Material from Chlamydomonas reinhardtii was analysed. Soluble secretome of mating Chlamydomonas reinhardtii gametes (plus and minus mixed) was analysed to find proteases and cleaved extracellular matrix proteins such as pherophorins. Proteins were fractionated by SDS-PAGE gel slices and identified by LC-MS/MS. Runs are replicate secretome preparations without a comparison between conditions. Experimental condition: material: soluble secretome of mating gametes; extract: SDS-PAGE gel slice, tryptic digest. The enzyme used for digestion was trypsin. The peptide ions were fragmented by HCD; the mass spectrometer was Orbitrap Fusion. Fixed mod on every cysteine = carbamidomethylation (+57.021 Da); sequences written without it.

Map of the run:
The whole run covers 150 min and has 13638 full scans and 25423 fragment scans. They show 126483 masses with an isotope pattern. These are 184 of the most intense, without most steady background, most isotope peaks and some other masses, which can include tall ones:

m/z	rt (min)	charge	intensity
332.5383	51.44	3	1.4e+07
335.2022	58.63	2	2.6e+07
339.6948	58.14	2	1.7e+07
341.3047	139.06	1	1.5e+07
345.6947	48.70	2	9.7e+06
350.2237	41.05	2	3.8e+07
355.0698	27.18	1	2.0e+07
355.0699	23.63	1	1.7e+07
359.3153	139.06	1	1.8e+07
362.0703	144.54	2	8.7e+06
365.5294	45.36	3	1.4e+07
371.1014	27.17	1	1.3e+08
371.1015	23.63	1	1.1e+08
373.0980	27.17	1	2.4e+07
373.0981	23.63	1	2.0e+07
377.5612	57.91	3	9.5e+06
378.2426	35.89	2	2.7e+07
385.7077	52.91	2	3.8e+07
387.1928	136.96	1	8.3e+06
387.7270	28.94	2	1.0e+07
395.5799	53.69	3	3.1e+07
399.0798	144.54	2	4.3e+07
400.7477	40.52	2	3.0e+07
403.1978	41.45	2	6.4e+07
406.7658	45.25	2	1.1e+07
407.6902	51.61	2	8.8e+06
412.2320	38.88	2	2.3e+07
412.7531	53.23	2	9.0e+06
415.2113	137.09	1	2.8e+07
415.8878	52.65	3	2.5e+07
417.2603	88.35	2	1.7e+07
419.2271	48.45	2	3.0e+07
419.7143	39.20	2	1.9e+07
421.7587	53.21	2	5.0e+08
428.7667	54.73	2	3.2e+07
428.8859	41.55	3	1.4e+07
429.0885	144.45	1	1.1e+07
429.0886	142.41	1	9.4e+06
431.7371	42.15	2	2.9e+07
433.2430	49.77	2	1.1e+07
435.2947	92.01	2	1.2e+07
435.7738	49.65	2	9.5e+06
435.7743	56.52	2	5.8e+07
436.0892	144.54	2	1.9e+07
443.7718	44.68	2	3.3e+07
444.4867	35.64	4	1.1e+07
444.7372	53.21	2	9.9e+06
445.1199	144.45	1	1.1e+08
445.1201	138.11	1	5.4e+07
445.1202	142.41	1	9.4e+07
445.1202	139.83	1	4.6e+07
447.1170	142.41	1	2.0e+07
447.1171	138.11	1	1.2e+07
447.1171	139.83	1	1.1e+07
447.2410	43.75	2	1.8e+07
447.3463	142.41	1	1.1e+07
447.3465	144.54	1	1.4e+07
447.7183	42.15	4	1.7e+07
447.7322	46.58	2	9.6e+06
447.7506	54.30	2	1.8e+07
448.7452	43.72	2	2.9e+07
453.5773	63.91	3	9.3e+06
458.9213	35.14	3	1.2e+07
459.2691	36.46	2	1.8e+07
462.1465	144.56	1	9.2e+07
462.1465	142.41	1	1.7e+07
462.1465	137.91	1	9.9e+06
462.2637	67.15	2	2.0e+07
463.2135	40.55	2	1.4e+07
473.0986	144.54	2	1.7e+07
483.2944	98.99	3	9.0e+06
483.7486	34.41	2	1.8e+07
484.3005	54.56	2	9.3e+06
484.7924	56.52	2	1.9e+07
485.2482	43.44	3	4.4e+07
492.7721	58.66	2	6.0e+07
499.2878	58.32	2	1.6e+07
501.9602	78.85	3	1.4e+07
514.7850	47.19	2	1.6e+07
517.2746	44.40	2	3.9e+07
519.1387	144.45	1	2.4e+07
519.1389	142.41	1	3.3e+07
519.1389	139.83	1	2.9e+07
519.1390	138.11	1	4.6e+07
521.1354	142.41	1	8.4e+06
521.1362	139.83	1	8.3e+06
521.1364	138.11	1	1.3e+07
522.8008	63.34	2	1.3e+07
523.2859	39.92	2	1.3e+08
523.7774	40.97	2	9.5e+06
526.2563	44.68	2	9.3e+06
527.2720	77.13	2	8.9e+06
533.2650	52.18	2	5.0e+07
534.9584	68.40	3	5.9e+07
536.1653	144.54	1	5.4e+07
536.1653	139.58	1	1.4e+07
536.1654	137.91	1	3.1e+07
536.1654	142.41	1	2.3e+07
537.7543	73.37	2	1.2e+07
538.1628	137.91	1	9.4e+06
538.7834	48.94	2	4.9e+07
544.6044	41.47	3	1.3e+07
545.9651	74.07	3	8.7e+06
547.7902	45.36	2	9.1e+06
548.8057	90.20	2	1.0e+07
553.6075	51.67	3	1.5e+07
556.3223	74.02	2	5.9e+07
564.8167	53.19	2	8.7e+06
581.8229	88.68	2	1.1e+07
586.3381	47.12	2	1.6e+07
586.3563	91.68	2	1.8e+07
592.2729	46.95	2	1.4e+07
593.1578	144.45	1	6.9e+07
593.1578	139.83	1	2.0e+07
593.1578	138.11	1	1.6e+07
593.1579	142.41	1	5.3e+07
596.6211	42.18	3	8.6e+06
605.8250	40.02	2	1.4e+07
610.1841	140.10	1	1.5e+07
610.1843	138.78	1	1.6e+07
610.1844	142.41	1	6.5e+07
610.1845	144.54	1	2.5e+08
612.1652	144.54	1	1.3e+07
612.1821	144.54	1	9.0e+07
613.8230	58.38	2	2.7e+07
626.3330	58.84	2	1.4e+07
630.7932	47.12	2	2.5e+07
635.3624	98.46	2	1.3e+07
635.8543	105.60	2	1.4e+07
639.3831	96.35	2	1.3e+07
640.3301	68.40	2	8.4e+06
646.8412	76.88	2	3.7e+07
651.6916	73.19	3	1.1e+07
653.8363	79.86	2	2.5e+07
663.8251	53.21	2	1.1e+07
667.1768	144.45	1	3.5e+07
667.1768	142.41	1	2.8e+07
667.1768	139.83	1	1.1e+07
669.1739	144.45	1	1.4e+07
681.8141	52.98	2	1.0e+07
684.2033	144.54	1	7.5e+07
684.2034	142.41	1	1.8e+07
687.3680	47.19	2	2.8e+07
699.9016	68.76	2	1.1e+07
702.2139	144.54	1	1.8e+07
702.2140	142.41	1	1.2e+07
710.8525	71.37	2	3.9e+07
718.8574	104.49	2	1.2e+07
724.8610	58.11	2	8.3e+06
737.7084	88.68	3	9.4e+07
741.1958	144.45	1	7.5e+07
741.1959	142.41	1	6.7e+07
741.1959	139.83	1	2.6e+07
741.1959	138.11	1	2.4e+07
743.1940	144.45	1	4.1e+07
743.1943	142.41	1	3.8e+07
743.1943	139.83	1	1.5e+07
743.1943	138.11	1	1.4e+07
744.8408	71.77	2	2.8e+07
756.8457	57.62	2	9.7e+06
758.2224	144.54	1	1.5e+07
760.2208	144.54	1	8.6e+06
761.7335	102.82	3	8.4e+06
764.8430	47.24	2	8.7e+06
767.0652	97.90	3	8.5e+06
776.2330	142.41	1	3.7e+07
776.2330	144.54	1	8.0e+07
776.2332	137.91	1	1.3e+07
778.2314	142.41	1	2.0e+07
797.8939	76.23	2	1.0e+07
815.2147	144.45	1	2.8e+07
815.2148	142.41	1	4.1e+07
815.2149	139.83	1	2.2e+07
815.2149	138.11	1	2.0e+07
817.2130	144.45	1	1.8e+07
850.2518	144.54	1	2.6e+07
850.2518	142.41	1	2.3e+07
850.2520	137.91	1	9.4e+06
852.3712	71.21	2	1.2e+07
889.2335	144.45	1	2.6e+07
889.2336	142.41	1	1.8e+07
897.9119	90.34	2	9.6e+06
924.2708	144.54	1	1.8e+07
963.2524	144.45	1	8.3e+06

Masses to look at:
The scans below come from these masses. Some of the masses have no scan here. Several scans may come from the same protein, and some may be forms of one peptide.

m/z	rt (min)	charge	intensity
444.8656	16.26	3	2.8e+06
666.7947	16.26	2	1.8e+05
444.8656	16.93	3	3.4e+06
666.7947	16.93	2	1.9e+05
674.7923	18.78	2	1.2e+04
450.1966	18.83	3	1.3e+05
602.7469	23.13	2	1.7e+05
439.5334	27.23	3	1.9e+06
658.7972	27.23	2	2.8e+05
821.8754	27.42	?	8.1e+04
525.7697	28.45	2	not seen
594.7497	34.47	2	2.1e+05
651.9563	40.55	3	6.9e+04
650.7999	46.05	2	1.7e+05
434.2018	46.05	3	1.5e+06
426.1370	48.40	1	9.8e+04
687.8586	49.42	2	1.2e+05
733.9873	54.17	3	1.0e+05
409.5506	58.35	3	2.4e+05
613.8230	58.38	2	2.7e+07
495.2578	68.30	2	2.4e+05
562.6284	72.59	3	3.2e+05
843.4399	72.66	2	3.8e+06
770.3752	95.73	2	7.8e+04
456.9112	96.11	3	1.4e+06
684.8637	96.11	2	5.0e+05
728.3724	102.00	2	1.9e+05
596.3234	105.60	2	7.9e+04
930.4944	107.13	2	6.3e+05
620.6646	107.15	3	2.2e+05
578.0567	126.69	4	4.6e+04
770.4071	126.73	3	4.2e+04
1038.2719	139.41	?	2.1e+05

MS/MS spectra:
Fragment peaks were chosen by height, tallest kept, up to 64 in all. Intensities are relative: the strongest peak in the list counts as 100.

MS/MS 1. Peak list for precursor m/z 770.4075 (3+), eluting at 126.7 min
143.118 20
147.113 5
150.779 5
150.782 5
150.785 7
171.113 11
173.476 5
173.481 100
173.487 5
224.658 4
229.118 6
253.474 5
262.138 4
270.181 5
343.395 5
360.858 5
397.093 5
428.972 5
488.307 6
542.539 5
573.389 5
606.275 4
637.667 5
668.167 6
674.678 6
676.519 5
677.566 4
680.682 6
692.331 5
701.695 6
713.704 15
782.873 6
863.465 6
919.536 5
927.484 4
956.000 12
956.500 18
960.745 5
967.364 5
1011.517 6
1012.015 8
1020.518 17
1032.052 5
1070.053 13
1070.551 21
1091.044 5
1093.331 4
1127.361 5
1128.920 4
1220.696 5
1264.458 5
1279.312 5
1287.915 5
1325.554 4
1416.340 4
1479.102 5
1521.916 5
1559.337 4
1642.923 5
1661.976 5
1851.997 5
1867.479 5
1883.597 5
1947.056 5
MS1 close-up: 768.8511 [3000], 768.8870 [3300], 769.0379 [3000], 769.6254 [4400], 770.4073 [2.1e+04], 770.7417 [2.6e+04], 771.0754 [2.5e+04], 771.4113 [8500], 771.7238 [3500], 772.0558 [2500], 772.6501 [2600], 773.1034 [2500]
Fragment ions: a2 143.118 | y1 147.113 | b2 171.113 | y2 262.138 | b3 270.181 | y4 488.307 | y17 3+ 680.682 | y18 3+ 713.704 | y15 2+ 927.484 | y16 2+ 956.000 | y16 2+ iso1 956.500 | y17-H2O 2+ 1011.517 | y17-H2O 2+ iso1 1012.015 | y17 2+ 1020.518 | y18 2+ 1070.053 | y18 2+ iso1 1070.551
Suggested sequence: AVVEGELDKICHEILDLLDK
ID confidence: fairly high, 90%

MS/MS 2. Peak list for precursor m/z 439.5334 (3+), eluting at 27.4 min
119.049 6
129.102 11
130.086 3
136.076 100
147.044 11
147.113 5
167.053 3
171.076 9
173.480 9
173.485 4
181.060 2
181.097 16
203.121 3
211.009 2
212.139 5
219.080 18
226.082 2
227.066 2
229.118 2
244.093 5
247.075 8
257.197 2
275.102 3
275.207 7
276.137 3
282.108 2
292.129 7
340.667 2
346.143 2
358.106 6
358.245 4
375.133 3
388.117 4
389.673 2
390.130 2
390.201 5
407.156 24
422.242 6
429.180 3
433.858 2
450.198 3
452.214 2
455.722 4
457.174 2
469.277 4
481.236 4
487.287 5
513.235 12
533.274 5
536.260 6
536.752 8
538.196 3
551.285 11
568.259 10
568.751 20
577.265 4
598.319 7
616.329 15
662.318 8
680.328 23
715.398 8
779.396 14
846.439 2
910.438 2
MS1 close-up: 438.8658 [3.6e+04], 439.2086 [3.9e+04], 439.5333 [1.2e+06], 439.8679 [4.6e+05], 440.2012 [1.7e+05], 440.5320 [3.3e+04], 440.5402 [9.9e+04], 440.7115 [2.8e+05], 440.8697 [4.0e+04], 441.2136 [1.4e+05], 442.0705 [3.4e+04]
Fragment ions: y1-H2O 129.102 | y1-NH3 130.086 | imm(Y) 136.076 | y1 147.113 | internal DM-CO 219.080 | internal VE 229.118 | internal QD 244.093 | internal DM 247.075 | y2-H2O 257.197 | b2-NH3 275.102 | y2 275.207 | internal M[Oxidation]K 276.137 | b2 292.129 | y5 2+ 340.667 | internal DMV 346.143 | y3-CH4SO 358.245 | internal QDM 375.133 | b3-NH3 390.130 | y6 2+ 390.201 | b3 407.156 | y3 422.242 | precursor-NH3 3+ 433.858 | y7 2+ 455.722 | y8-CH4SO 2+ 481.236 | y4-CH4SO 487.287 | y8 2+ 513.235 | y4-H2O 533.274 | b4 538.196 | y4 551.285 | y9-H2O 2+ 568.259 | y9-NH3 2+ 568.751 | y9 2+ 577.265 | y5-CH4SO 616.329 | y5-H2O 662.318 | y5 680.328 | y6-CH4SO 715.398 | y6 779.396 | y7-CH4SO 846.439 | y7 910.438
Suggested sequence: YQDMVEEM[Oxidation]KK
ID confidence: high, 99%

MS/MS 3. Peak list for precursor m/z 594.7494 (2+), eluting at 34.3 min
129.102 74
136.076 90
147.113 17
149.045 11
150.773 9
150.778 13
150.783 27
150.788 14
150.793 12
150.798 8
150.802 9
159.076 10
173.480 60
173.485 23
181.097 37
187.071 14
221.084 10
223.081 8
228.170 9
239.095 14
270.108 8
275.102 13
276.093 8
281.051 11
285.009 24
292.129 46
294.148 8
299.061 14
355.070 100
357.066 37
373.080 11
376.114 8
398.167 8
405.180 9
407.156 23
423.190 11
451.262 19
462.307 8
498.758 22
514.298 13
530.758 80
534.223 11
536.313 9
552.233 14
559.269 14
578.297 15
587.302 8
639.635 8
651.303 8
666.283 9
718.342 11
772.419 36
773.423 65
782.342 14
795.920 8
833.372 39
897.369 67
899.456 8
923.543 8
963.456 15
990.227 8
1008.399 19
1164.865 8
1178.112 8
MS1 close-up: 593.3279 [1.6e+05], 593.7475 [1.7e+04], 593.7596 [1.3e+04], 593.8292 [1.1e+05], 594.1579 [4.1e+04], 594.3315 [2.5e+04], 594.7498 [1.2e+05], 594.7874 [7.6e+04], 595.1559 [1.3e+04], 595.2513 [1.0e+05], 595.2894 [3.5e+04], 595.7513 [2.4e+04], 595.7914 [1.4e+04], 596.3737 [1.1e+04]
Relative to scan 2, the neutral mass is about 128.09 Da lighter. The peaks in common include scan 2's b2, b3 and y1. Shifted by that mass: scan 2's y3 to 294.148 (y2 here), y4 to 423.190 (y3 here), y5 to 552.233 (y4 here), y6 to 651.303 (y5 here), y7 to 782.342 (y6 here).
Fragment ions: y1-H2O 129.102 | imm(Y) 136.076 | y1 147.113 | b2-NH3 275.102 | b2 292.129 | y2 294.148 | y3-H2O 405.180 | b3 407.156 | y3 423.190 | y4-H2O 534.223 | y4 552.233 | y5-CH4SO 587.302 | y5 651.303 | y6-CH4SO 718.342 | y6 782.342 | y7-CH4SO 833.372 | y7 897.369 | y8-NH3 1008.399
Suggested sequence: YQDMVEEM[Oxidation]K
ID confidence: high, 99%

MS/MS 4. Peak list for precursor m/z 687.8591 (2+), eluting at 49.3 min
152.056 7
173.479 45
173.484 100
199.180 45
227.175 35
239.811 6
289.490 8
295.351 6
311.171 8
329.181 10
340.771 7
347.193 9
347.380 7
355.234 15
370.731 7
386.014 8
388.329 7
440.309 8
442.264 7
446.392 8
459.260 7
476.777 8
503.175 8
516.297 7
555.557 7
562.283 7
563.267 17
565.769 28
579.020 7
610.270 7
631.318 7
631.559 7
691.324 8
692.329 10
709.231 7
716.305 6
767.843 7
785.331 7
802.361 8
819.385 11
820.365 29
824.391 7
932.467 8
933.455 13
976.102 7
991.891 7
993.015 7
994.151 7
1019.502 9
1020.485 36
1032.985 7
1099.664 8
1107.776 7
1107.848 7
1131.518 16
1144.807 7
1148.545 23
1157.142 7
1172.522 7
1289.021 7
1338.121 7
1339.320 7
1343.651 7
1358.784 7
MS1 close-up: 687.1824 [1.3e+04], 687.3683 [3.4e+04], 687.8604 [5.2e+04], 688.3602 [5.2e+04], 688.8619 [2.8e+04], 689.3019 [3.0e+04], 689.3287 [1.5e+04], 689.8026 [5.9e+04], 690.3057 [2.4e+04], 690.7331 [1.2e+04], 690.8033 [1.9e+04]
Fragment ions: a2 199.180 | b2 227.175 | y3-H2O 329.181 | y3 347.193 | b3 355.234 | b4 442.264 | y5 563.267 | y10-H2O 2+ 565.769 | y11 2+ 631.318 | y6 691.324 | y7-H2O 802.361 | y7 820.365 | y8 933.455 | y9 1020.485 | y10-NH3 1131.518 | y10 1148.545
Suggested sequence: ILQSIEQSEQ[Deamidated]AK
ID confidence: fairly high, 90%

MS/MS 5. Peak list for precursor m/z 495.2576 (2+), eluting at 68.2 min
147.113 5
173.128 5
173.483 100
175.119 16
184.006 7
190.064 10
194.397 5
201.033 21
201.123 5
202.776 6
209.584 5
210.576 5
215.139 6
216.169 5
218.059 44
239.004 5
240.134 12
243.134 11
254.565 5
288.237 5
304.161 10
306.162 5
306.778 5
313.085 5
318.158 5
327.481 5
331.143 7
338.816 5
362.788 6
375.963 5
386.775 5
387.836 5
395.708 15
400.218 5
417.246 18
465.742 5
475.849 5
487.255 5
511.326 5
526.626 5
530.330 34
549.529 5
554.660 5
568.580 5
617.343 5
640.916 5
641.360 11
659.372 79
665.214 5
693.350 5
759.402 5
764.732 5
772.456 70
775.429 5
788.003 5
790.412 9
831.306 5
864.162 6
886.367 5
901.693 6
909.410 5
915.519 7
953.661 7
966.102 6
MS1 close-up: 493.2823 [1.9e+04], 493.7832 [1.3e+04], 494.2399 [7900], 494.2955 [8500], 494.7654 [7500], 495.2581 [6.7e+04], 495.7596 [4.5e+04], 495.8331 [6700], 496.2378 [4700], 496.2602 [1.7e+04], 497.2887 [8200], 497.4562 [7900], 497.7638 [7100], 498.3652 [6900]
Fragment ions: y1 175.119 | a2 190.064 | internal IE-CO 215.139 | b2 218.059 | internal IE 243.134 | y2 304.161 | b3 331.143 | y3-NH3 400.218 | y3 417.246 | y4 530.330 | y5-H2O 641.360 | y5 659.372 | y6 772.456
Suggested sequence: GCIELLER
ID confidence: high, 99%

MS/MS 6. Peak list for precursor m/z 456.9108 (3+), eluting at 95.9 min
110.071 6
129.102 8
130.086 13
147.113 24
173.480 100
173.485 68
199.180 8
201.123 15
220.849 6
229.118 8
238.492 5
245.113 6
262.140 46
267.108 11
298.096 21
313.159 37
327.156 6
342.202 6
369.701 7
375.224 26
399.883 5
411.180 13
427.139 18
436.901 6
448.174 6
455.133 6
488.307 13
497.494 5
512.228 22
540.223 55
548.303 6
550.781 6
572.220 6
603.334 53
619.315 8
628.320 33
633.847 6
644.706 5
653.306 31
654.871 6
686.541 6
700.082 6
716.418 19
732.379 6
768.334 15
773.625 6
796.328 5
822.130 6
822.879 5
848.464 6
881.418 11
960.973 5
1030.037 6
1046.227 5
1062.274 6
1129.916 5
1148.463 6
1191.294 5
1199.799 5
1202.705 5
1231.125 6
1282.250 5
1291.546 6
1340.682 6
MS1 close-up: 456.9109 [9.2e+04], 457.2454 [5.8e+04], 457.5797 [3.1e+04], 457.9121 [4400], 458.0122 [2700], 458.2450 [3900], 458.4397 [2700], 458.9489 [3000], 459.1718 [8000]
Compared with scan 1, this peptide measures about 940.49 Da lighter. Recurring here: that scan's y1, y2 and y4.
Fragment ions: imm(H) 110.071 | y1-H2O 129.102 | y1-NH3 130.086 | y1 147.113 | internal LD-CO 201.123 | internal LD 229.118 | y2-NH3 245.113 | y2 262.140 | internal HE 267.108 | internal CH 298.096 | b5 2+ 327.156 | internal ILD 342.202 | y3 375.224 | b3 411.180 | internal CHE 427.139 | y4 488.307 | a4 512.228 | b4 540.223 | y9 2+ 548.303 | y5 603.334 | y10-H2O 2+ 619.315 | y10 2+ 628.320 | b5 653.306 | y6 716.418 | b7 881.418
Suggested sequence: ICHEILDLLDK
ID confidence: high, 99%

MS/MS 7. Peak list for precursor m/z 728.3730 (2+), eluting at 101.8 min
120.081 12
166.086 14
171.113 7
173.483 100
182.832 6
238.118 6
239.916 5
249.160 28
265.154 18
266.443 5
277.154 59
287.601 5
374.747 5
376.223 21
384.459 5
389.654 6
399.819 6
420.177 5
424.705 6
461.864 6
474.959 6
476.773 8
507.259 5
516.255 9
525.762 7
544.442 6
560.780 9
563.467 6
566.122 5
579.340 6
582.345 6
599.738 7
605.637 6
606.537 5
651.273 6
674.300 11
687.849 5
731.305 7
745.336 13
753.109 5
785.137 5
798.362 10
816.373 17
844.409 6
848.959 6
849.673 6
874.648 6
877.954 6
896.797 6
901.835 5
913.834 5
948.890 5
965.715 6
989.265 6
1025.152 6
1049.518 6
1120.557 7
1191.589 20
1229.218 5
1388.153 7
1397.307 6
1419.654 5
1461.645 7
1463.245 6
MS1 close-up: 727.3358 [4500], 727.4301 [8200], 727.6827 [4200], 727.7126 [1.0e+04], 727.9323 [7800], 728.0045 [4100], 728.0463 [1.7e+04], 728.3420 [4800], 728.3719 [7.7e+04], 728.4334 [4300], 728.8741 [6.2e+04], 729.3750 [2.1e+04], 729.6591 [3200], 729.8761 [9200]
Fragment ions: imm(F) 120.081 | y1 166.086 | a2 249.160 | y2 265.154 | b2 277.154 | b3 376.223 | b10 1049.518 | b11 1120.557 | b12 1191.589
Suggested sequence: YLVPSASTTEAAVF
ID confidence: fairly high, 90%

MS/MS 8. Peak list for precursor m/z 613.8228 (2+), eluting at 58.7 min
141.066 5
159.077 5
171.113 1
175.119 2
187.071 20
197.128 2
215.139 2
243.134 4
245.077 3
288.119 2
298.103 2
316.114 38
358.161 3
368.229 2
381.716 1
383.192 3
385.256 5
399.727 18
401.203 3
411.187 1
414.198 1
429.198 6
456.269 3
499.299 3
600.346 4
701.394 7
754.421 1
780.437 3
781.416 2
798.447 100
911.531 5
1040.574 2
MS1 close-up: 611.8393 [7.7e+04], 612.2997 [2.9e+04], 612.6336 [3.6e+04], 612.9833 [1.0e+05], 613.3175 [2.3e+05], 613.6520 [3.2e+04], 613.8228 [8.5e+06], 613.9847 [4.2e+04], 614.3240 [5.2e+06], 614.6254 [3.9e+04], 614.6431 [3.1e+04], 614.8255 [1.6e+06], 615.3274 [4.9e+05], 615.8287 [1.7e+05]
Fragment ions: a2 159.077 | y1 175.119 | b2 187.071 | internal EL-CO 215.139 | internal EL 243.134 | internal DE 245.077 | a3 288.119 | b3-H2O 298.103 | b3 316.114 | internal DEL 358.161 | y3-NH3 368.229 | y3 385.256 | y7 2+ 399.727 | a4 401.203 | b4-H2O 411.187 | internal PTTN 414.198 | b4 429.198 | y8 2+ 456.269 | y4 499.299 | y5 600.346 | y6 701.394 | y7-H2O 780.437 | y7-NH3 781.416 | y7 798.447 | y8 911.531 | y9 1040.574
Suggested sequence: ADELPTTNPIR
ID confidence: high, 99%

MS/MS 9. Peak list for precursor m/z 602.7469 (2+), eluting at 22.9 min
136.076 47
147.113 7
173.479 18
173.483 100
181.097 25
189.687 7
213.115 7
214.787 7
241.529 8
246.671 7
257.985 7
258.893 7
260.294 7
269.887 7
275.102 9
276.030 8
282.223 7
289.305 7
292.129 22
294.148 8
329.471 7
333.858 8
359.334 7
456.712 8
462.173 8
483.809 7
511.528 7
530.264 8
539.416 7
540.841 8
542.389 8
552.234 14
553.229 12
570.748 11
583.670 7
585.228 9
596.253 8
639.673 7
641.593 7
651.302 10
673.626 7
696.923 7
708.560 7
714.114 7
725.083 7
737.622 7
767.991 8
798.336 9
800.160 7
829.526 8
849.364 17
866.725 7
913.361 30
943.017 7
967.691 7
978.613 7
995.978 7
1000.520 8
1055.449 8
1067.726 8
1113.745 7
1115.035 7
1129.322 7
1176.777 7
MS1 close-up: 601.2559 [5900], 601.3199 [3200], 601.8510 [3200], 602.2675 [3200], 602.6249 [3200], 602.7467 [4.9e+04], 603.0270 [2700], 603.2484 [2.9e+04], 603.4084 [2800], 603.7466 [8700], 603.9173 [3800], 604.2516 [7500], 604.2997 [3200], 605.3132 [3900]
Compared with scan 3, the neutral mass is about 15.99 Da heavier. Shared peaks include that scan's b2, y1, y2, y4 and y5. Shifted by that mass: scan 3's y6 to 798.336, y7 to 913.361.
Fragment ions: imm(Y) 136.076 | y1 147.113 | b2-NH3 275.102 | b2 292.129 | y2 294.148 | y4 552.234 | precursor-CH4SO 2+ 570.748 | y5 651.302 | y6 798.336 | y7-CH4SO 849.364 | y7 913.361
Suggested sequence: YQDM[Oxidation]VEEM[Oxidation]K
ID confidence: high, 99%

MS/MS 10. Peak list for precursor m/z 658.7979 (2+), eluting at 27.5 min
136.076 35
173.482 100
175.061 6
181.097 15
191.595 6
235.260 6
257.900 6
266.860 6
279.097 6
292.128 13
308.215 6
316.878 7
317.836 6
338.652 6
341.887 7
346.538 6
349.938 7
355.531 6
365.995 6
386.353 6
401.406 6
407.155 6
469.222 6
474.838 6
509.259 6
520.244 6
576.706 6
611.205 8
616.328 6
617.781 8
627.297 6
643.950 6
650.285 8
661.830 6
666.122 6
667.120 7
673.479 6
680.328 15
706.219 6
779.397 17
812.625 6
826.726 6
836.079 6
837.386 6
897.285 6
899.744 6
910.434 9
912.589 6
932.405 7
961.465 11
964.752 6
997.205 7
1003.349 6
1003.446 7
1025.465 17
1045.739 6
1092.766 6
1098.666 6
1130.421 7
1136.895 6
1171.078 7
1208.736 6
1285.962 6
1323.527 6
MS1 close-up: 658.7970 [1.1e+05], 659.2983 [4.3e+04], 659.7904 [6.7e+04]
Same neutral mass as scan 2, in a different charge state and at about the same time. Shared peaks include that scan's b2, b3, y5, y6 and y7.
Fragment ions: imm(Y) 136.076 | b2 292.128 | b3 407.155 | y5-CH4SO 616.328 | precursor-NH3 2+ 650.285 | y5 680.328 | y6 779.397 | y7 910.434 | y8-CH4SO 961.465 | y8 1025.465
Suggested sequence: YQDMVEEM[Oxidation]KK
ID confidence: fairly high, 90%

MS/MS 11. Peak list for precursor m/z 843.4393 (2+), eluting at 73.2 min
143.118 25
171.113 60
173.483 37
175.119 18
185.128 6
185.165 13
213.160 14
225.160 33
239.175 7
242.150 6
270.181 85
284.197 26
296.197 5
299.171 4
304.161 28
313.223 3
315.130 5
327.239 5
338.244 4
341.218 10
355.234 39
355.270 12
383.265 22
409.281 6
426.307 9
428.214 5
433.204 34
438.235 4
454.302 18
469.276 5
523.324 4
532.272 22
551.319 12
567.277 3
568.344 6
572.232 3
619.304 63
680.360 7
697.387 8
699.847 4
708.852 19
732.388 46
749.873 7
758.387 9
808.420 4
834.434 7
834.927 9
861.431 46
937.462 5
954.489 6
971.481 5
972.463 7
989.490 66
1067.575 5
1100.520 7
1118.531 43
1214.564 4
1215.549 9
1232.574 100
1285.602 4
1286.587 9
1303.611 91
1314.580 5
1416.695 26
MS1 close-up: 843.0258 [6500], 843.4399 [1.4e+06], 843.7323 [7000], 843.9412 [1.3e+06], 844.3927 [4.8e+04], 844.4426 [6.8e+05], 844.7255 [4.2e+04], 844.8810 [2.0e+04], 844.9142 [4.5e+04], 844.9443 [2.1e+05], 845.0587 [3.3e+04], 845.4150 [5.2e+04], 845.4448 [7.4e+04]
Fragment ions: a2 143.118 | b2 171.113 | y1 175.119 | internal LA 185.128 | internal VL-CO 185.165 | internal VL 213.160 | b3 270.181 | internal AVL 284.197 | internal LAN 299.171 | y2 304.161 | internal ANE 315.130 | internal AVLA 355.234 | a4 355.270 | b4 383.265 | a5 426.307 | internal LANE 428.214 | y3 433.204 | b5 454.302 | y4 532.272 | b6-NH3 551.319 | b6 568.344 | y5 619.304 | b7-NH3 680.360 | b7 697.387 | y12-H2O 2+ 699.847 | y12 2+ 708.852 | y6 732.388 | y13-NH3 2+ 749.873 | y13 2+ 758.387 | b8-NH3 808.420 | precursor-H2O 2+ 834.434 | precursor-NH3 2+ 834.927 | y7 861.431 | b9-NH3 937.462 | b9 954.489 | y8-H2O 971.481 | y8-NH3 972.463 | y8 989.490 | b10 1067.575 | y9-H2O 1100.520 | y9 1118.531 | y10-H2O 1214.564 | y10-NH3 1215.549 | y10 1232.574 | y11-H2O 1285.602 | y11-NH3 1286.587 | y11 1303.611 | y12 1416.695
Suggested sequence: VAVLANEQELSVEER
ID confidence: high, 99%

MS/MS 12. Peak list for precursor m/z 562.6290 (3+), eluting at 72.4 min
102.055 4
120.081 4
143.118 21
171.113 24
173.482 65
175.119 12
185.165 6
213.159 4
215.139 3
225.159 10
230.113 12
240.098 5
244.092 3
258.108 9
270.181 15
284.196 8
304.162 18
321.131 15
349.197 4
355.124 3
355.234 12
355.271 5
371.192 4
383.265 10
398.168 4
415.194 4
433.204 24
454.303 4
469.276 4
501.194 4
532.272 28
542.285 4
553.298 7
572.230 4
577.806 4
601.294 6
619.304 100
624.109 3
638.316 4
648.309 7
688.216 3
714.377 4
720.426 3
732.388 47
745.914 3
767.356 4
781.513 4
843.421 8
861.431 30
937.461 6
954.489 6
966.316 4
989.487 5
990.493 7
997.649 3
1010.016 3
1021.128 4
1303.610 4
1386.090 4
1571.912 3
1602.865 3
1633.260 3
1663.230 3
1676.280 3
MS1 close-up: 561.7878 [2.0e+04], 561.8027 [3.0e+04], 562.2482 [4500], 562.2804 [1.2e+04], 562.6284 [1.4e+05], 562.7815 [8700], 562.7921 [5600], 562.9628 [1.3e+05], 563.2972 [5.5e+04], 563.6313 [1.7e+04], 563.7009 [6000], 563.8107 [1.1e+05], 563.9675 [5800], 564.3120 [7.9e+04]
The same neutral mass as scan 11, in a different charge state. The peaks in common include that scan's y2, y3, y4, y5, y6, y7, y8 and y11.
Fragment ions: imm(E) 102.055 | a2 143.118 | b2 171.113 | y1 175.119 | internal VL-CO 185.165 | internal VL 213.159 | internal EQ-CO 230.113 | internal EQ-H2O 240.098 | internal NE 244.092 | internal EQ 258.108 | b3 270.181 | internal AVL 284.196 | y2 304.162 | internal AVLA 355.234 | a4 355.271 | internal QEL 371.192 | b4 383.265 | y3-H2O 415.194 | y3 433.204 | b5 454.303 | internal NEQE 501.194 | y4 532.272 | y5-H2O 601.294 | y5 619.304 | y6-H2O 714.377 | y6 732.388 | y7-H2O 843.421 | y7 861.431 | b9-NH3 937.461 | b9 954.489 | y8 989.487 | y11 1303.610
Suggested sequence: VAVLANEQELSVEER
ID confidence: high, 99%

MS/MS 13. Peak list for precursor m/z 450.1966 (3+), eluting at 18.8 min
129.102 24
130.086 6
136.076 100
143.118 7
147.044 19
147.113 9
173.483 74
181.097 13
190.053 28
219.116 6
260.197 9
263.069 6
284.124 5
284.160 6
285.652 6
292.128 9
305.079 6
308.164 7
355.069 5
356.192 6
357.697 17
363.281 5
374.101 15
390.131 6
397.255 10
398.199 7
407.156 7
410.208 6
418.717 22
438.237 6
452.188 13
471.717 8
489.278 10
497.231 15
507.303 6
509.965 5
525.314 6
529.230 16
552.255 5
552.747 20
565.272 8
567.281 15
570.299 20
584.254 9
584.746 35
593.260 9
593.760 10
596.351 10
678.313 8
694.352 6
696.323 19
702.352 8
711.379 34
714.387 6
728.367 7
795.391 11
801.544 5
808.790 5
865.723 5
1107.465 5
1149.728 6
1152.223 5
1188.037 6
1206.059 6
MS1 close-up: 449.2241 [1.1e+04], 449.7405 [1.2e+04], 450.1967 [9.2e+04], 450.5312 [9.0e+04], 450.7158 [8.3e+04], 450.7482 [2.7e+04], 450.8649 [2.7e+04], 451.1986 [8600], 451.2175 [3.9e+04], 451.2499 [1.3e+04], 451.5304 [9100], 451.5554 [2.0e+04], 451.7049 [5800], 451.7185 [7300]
Against scan 2, the neutral mass is about 31.99 Da heavier. The peaks in common include scan 2's b2, b3 and y1. Moved by the same mass, divided by the ion's charge: scan 2's y7 2+ to 471.717, y8 2+ to 529.230, y9 2+ to 593.260.
Fragment ions: y1-H2O 129.102 | y1-NH3 130.086 | imm(Y) 136.076 | y1 147.113 | b2 292.128 | b3-NH3 390.131 | y6 2+ 398.199 | b3 407.156 | y3 438.237 | y7 2+ 471.717 | y8-CH4SO 2+ 497.231 | y8 2+ 529.230 | y4 567.281 | y9-H2O 2+ 584.254 | y9-NH3 2+ 584.746 | y9 2+ 593.260 | y9 2+ iso1 593.760 | y5-H2O 678.313 | y5 696.323 | y6 795.391
Suggested sequence: YQDM[Oxidation]VEEM[Dioxidation]KK
ID confidence: fairly high, 90%

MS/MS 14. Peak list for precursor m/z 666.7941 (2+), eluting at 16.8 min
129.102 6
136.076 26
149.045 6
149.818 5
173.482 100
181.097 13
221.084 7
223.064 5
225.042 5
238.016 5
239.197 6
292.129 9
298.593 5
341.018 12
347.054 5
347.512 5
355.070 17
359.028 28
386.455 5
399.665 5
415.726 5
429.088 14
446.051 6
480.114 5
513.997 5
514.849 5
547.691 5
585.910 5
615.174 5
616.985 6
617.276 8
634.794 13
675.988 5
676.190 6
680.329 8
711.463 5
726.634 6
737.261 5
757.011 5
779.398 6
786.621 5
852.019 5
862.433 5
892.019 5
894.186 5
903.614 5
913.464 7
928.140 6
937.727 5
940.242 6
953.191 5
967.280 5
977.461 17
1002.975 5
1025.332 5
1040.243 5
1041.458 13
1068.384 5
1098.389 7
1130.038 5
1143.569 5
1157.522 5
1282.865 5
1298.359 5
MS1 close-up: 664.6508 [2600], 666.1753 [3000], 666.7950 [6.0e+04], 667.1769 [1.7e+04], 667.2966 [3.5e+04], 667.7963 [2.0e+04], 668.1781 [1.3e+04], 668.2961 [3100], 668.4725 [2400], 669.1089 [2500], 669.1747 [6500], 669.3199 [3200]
Compared with scan 10, the neutral mass is about 15.99 Da heavier. Recurring here: scan 10's b2, y5 and y6. Shifted by that mass: scan 10's y8 to 1041.458.
Fragment ions: y1-H2O 129.102 | imm(Y) 136.076 | b2 292.129 | precursor-CH4SO 2+ 634.794 | y5 680.329 | y6 779.398 | y7-CH4SO 862.433 | y8-CH4SO 977.461 | y8 1041.458
Suggested sequence: YQDM[Oxidation]VEEM[Oxidation]KK
ID confidence: fairly high, 90%

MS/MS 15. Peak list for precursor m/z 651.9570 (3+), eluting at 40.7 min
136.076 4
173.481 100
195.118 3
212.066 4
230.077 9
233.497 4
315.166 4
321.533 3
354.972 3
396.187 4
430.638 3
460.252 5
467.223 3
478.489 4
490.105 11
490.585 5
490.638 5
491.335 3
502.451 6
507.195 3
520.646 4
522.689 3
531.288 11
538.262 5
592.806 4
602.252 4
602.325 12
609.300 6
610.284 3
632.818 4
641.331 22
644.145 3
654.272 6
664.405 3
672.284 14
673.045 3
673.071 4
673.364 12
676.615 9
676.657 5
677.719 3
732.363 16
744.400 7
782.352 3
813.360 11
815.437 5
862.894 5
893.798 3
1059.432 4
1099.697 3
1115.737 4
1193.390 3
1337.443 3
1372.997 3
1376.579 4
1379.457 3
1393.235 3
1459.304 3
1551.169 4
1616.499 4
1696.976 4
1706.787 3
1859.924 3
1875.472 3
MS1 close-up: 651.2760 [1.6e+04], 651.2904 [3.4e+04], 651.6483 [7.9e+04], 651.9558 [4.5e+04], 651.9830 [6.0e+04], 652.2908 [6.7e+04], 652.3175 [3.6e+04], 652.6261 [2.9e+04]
Fragment ions: imm(Y) 136.076 | b2-H2O 212.066 | b2 230.077 | y4 531.288 | y7 732.363 | y14 2+ 813.360 | y15 2+ 862.894 | b9 1059.432
Suggested sequence: DNVNDRTDEYGGSIENR
ID confidence: fairly high, 90%
Apparently also in the isolation window: ETDSPAAPPSGGAAAAAAQQGK [z=3] - y4 460.252 | y6 602.325 | b7 672.284 | y7 673.364 | y8 744.400 | y9 815.437

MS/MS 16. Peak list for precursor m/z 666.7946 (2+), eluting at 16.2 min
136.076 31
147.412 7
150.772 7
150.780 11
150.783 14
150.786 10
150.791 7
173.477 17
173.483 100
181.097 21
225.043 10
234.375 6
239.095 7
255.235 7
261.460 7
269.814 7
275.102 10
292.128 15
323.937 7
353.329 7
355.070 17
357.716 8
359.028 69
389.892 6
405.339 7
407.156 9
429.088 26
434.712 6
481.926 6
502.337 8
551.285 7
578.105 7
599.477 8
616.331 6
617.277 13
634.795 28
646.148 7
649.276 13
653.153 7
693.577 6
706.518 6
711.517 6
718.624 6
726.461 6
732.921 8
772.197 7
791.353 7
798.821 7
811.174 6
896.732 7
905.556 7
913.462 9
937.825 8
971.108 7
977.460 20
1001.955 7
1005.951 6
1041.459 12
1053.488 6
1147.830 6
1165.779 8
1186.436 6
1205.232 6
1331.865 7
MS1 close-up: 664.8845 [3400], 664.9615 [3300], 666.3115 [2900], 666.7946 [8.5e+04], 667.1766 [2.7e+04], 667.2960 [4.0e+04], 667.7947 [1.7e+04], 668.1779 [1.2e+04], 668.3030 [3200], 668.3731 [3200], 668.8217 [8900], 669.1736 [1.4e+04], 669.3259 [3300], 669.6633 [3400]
Against scan 10, this peptide measures about 15.99 Da heavier. Shared peaks include scan 10's b2 and b3. Shifted by that mass: scan 10's y8 to 1041.459.
Fragment ions: imm(Y) 136.076 | b2-NH3 275.102 | b2 292.128 | b3 407.156 | y4 551.285 | y5-CH4SO 616.331 | precursor-CH4SO 2+ 634.795 | y8-CH4SO 977.460 | y8 1041.459
Suggested sequence: YQDM[Oxidation]VEEM[Oxidation]KK
ID confidence: fairly high, 90%

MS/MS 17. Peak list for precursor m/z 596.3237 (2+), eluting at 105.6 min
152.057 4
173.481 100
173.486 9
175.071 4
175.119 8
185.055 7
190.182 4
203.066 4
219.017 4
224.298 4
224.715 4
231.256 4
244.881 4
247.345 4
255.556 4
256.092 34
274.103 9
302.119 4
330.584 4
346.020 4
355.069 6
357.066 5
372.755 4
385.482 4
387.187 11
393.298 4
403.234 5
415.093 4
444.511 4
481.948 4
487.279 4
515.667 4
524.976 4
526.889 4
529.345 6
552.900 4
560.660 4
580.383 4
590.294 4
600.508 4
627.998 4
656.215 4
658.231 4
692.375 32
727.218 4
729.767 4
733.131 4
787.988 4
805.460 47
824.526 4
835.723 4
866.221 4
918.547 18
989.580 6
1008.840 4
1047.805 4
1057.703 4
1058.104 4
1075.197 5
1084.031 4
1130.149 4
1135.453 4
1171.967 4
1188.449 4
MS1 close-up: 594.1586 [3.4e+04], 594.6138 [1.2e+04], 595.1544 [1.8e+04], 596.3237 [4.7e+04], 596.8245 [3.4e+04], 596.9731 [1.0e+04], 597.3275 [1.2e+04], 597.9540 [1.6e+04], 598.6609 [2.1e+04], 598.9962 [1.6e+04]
Fragment ions: a2 175.071 | y1 175.119 | b2-H2O 185.055 | b2 203.066 | b3-H2O 256.092 | b3 274.103 | b4 387.187 | y6 2+ 403.234 | y4 529.345 | y5 692.375 | y6 805.460 | y7 918.547 | y8 989.580
Suggested sequence: DSALIM[Dioxidation]QLLR
ID confidence: fairly high, 90%

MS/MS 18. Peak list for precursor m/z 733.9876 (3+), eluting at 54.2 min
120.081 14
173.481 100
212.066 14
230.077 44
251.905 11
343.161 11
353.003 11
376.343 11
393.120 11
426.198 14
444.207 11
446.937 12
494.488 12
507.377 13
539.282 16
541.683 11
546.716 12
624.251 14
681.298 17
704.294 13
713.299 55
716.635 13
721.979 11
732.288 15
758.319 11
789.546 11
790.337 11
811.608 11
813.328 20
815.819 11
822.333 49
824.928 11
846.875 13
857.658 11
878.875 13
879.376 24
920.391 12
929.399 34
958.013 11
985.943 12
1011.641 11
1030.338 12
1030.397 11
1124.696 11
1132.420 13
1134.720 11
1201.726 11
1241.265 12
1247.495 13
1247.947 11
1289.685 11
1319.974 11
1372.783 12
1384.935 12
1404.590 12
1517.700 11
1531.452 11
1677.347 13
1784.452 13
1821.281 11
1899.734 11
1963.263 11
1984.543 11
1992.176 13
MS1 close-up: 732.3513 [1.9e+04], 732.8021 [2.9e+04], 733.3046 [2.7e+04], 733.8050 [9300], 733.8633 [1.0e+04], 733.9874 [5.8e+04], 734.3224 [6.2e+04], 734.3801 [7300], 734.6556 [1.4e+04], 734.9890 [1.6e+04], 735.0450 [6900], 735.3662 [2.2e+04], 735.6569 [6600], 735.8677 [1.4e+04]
Fragment ions: b2-H2O 212.066 | b2 230.077 | b3 343.161 | b4-H2O 426.198 | b4 444.207 | b5-H2O 539.282 | y12-CH4SO 2+ 681.298 | y12-H2O 2+ 704.294 | y12 2+ 713.299 | y13-CH4SO 2+ 790.337 | y13-H2O 2+ 813.328 | y13 2+ 822.333 | y14-CH4SO 2+ 846.875 | y14 2+ 878.875 | y14 2+ iso1 879.376 | y15-H2O 2+ 920.391 | y15 2+ 929.399 | y16 2+ 985.943
Suggested sequence: DNLTLW[Dioxidation]TSEM[Oxidation]QDDDKNRA
ID confidence: low, 40%

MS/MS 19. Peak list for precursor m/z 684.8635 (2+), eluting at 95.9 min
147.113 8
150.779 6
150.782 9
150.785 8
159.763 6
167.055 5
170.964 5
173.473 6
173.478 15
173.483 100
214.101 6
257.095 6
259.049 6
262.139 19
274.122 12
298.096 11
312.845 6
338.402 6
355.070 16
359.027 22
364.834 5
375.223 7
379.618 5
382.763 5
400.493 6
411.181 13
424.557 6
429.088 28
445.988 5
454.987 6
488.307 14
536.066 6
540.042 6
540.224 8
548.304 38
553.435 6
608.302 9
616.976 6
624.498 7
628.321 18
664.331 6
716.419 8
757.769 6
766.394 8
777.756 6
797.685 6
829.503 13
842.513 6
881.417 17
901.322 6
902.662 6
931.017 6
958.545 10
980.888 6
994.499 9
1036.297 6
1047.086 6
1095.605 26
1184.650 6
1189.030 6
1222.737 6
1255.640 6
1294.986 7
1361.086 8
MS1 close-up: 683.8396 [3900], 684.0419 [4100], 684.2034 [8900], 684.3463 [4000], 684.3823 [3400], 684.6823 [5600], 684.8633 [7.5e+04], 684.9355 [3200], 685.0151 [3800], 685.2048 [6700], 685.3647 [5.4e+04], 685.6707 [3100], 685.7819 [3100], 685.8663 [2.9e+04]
Same neutral mass as scan 6, at another charge and at about the same time. Recurring here: scan 6's b7, y1, y2, y3, y4, y6, y9 2+ and y10 2+.
Fragment ions: y1 147.113 | y2 262.139 | b2 274.122 | y3 375.223 | b3 411.181 | y4 488.307 | b4 540.224 | y9 2+ 548.304 | y10 2+ 628.321 | y6 716.419 | b6 766.394 | y7 829.503 | b7 881.417 | y8 958.545 | b8 994.499 | y9 1095.605 | y10 1255.640
Suggested sequence: ICHEILDLLDK
ID confidence: high, 99%

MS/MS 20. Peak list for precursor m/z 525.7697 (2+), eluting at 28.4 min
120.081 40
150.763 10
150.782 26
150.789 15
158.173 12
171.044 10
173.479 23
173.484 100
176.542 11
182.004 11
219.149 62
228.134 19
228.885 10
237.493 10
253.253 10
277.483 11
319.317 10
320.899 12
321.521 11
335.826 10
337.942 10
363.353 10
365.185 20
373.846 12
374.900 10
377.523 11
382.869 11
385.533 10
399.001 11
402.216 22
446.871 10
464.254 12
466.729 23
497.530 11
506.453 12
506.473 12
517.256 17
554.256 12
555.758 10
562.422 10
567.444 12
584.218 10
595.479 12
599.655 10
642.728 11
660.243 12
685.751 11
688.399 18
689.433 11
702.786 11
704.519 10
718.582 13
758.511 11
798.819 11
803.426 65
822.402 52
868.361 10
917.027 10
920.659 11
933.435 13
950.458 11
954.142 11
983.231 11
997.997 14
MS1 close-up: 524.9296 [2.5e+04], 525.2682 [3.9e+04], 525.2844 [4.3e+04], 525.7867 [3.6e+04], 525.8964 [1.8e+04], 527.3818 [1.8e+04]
Fragment ions: no ion series assigned
Suggested sequence: unidentified

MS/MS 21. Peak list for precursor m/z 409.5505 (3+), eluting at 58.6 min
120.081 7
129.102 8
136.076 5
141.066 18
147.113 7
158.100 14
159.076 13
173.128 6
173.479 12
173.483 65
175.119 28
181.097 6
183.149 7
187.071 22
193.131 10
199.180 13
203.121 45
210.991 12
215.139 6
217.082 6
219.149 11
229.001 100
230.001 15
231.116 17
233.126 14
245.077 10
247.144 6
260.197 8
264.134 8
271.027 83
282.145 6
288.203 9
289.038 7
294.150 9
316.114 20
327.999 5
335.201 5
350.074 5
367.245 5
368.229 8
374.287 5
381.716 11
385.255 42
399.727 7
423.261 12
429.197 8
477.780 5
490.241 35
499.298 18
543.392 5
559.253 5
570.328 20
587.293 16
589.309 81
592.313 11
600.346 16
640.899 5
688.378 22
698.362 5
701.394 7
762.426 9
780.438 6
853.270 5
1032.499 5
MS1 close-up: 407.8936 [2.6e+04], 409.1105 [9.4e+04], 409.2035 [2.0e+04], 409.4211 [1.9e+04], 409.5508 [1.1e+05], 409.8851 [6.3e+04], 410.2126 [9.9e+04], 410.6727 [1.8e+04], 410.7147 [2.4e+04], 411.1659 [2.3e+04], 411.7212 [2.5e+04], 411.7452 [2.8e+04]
The same neutral mass as scan 8, in a different charge state and at about the same time. Shared peaks include scan 8's b3, b4, y1, y3, y4, y5, y6 and y7 2+.
Fragment ions: a2 159.076 | y1 175.119 | b2 187.071 | y3 2+ 193.131 | y2 288.203 | b3 316.114 | y3-H2O 367.245 | y3-NH3 368.229 | y3 385.255 | y7 2+ 399.727 | b4 429.197 | y4 499.298 | y5 600.346 | y6 701.394 | y7-H2O 780.438
Suggested sequence: ADELPTTNPIR
ID confidence: high, 99%

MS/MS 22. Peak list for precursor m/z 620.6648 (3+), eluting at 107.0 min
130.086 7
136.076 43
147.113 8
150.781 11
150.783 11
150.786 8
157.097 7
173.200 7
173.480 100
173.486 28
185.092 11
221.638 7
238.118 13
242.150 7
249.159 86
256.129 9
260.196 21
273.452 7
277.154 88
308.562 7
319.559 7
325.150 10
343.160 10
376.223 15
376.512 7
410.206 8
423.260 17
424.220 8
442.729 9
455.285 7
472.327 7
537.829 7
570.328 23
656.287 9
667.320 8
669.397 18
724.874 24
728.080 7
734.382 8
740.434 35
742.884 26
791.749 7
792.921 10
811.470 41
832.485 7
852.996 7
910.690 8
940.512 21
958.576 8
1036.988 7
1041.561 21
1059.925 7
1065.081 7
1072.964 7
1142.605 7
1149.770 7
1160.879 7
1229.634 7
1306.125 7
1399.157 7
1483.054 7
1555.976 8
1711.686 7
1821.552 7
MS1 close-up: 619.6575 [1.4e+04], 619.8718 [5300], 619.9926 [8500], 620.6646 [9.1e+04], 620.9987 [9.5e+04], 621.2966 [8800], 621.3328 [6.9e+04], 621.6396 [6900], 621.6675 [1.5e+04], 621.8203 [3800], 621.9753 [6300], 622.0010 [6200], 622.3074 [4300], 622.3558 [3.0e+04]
Compared with scan 7, the neutral mass is about 404.24 Da heavier. The peaks in common include scan 7's b2 and b3. Moved by the same mass: scan 7's y1 to 570.328 (y4 here), y2 to 669.397 (y5 here).
Fragment ions: y1-NH3 130.086 | imm(Y) 136.076 | y1 147.113 | internal PS-CO 157.097 | internal PS 185.092 | internal PSA-H2O 238.118 | internal AAV 242.150 | a2 249.159 | internal PSA 256.129 | y2 260.196 | b2 277.154 | internal PSAS 343.160 | b3 376.223 | internal VFY 410.206 | y3 423.260 | internal FYL 424.220 | y4 570.328 | y5 669.397 | y6 740.434 | y14 2+ 742.884 | y7 811.470 | y8 940.512 | y9 1041.561 | y10 1142.605 | y11 1229.634
Suggested sequence: YLVPSASTTEAAVFYLK
ID confidence: high, 99%

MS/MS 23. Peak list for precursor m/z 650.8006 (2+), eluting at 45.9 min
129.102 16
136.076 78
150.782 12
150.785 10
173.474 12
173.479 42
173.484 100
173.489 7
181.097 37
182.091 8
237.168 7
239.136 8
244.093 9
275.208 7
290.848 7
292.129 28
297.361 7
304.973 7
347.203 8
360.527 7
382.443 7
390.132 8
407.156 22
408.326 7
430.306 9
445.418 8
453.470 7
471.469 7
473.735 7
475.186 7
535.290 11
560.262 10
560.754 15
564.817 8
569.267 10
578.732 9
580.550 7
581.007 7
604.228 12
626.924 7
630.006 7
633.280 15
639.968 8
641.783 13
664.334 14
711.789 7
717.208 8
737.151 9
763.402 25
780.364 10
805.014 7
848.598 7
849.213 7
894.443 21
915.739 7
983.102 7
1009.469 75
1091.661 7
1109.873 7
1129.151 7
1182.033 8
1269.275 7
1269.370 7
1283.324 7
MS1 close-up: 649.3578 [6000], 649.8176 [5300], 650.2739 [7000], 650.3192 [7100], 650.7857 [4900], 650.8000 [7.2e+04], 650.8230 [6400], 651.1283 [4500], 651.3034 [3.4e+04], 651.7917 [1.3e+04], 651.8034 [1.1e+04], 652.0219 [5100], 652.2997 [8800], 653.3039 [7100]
Compared with scan 2, the neutral mass is about 15.99 Da lighter. Recurring here: that scan's b2, b3 and y2. Shifted by that mass, divided by the ion's charge: scan 2's y4 to 535.290, y5 to 664.334, y6 to 763.402, y7 to 894.443, y9 2+ to 569.267.
Fragment ions: y1-H2O 129.102 | imm(Y) 136.076 | y2 275.208 | b2 292.129 | b3-NH3 390.132 | b3 407.156 | internal DMVE 475.186 | y4 535.290 | y9-H2O 2+ 560.262 | y9-NH3 2+ 560.754 | y9 2+ 569.267 | y5 664.334 | y6 763.402 | y7 894.443 | y8 1009.469
Suggested sequence: YQDMVEEMKK
ID confidence: high, 99%

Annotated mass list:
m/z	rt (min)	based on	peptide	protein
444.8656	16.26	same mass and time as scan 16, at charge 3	YQDM[Oxidation]VEEM[Oxidation]KK	erb14
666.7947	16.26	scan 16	YQDM[Oxidation]VEEM[Oxidation]KK	erb14
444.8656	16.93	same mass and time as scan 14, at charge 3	YQDM[Oxidation]VEEM[Oxidation]KK	erb14
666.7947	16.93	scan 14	YQDM[Oxidation]VEEM[Oxidation]KK	erb14
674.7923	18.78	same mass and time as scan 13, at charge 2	YQDM[Oxidation]VEEM[Dioxidation]KK	erb14
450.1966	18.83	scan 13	YQDM[Oxidation]VEEM[Dioxidation]KK	erb14
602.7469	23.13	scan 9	YQDM[Oxidation]VEEM[Oxidation]K	erb14
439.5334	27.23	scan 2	YQDMVEEM[Oxidation]KK	erb14
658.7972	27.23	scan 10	YQDMVEEM[Oxidation]KK	erb14
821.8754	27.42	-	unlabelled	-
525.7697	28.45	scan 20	unlabelled	-
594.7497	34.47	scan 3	YQDMVEEM[Oxidation]K	erb14
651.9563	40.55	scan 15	DNVNDRTDEYGGSIENR	NADH:flavin oxidoreductase/NADH oxidase N-terminal domain-containing protein (A8JBW0)
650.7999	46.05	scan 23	YQDMVEEMKK	erb14
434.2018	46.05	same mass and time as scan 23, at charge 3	YQDMVEEMKK	erb14
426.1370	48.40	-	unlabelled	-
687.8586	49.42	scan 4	ILQSIEQSEQ[Deamidated]AK	erb14
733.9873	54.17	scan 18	DNLTLW[Dioxidation]TSEM[Oxidation]QDDDKNRA (only a guess)	erb14, if the peptide is right
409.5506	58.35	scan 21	ADELPTTNPIR	erb14
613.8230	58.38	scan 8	ADELPTTNPIR	erb14
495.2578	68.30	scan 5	GCIELLER	Uncharacterized protein (A8JH65)
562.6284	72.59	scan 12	VAVLANEQELSVEER	erb14
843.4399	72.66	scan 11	VAVLANEQELSVEER	erb14
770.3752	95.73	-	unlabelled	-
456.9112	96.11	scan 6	ICHEILDLLDK	erb14
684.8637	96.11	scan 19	ICHEILDLLDK	erb14
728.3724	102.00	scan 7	YLVPSASTTEAAVF	erb14
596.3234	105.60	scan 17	DSALIM[Dioxidation]QLLR	erb14
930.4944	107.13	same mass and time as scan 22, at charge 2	YLVPSASTTEAAVFYLK	erb14
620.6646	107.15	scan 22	YLVPSASTTEAAVFYLK	erb14
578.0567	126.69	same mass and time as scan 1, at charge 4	AVVEGELDKICHEILDLLDK	erb14
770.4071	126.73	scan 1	AVVEGELDKICHEILDLLDK	erb14
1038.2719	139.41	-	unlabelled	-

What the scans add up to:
- Scans 1, 2, 3, 4, 6, 7, 8, 9, 10, 11, 12, 13, 14, 16, 17, 19, 21, 22 and 23: 10 peptides of 14-3-3-like protein (erb14, Q7X7A7). These scans cover residues 23-47, 67-78, 92-128, 164-174 and 220-229 of its 247 residues. Scan 18 may belong here too.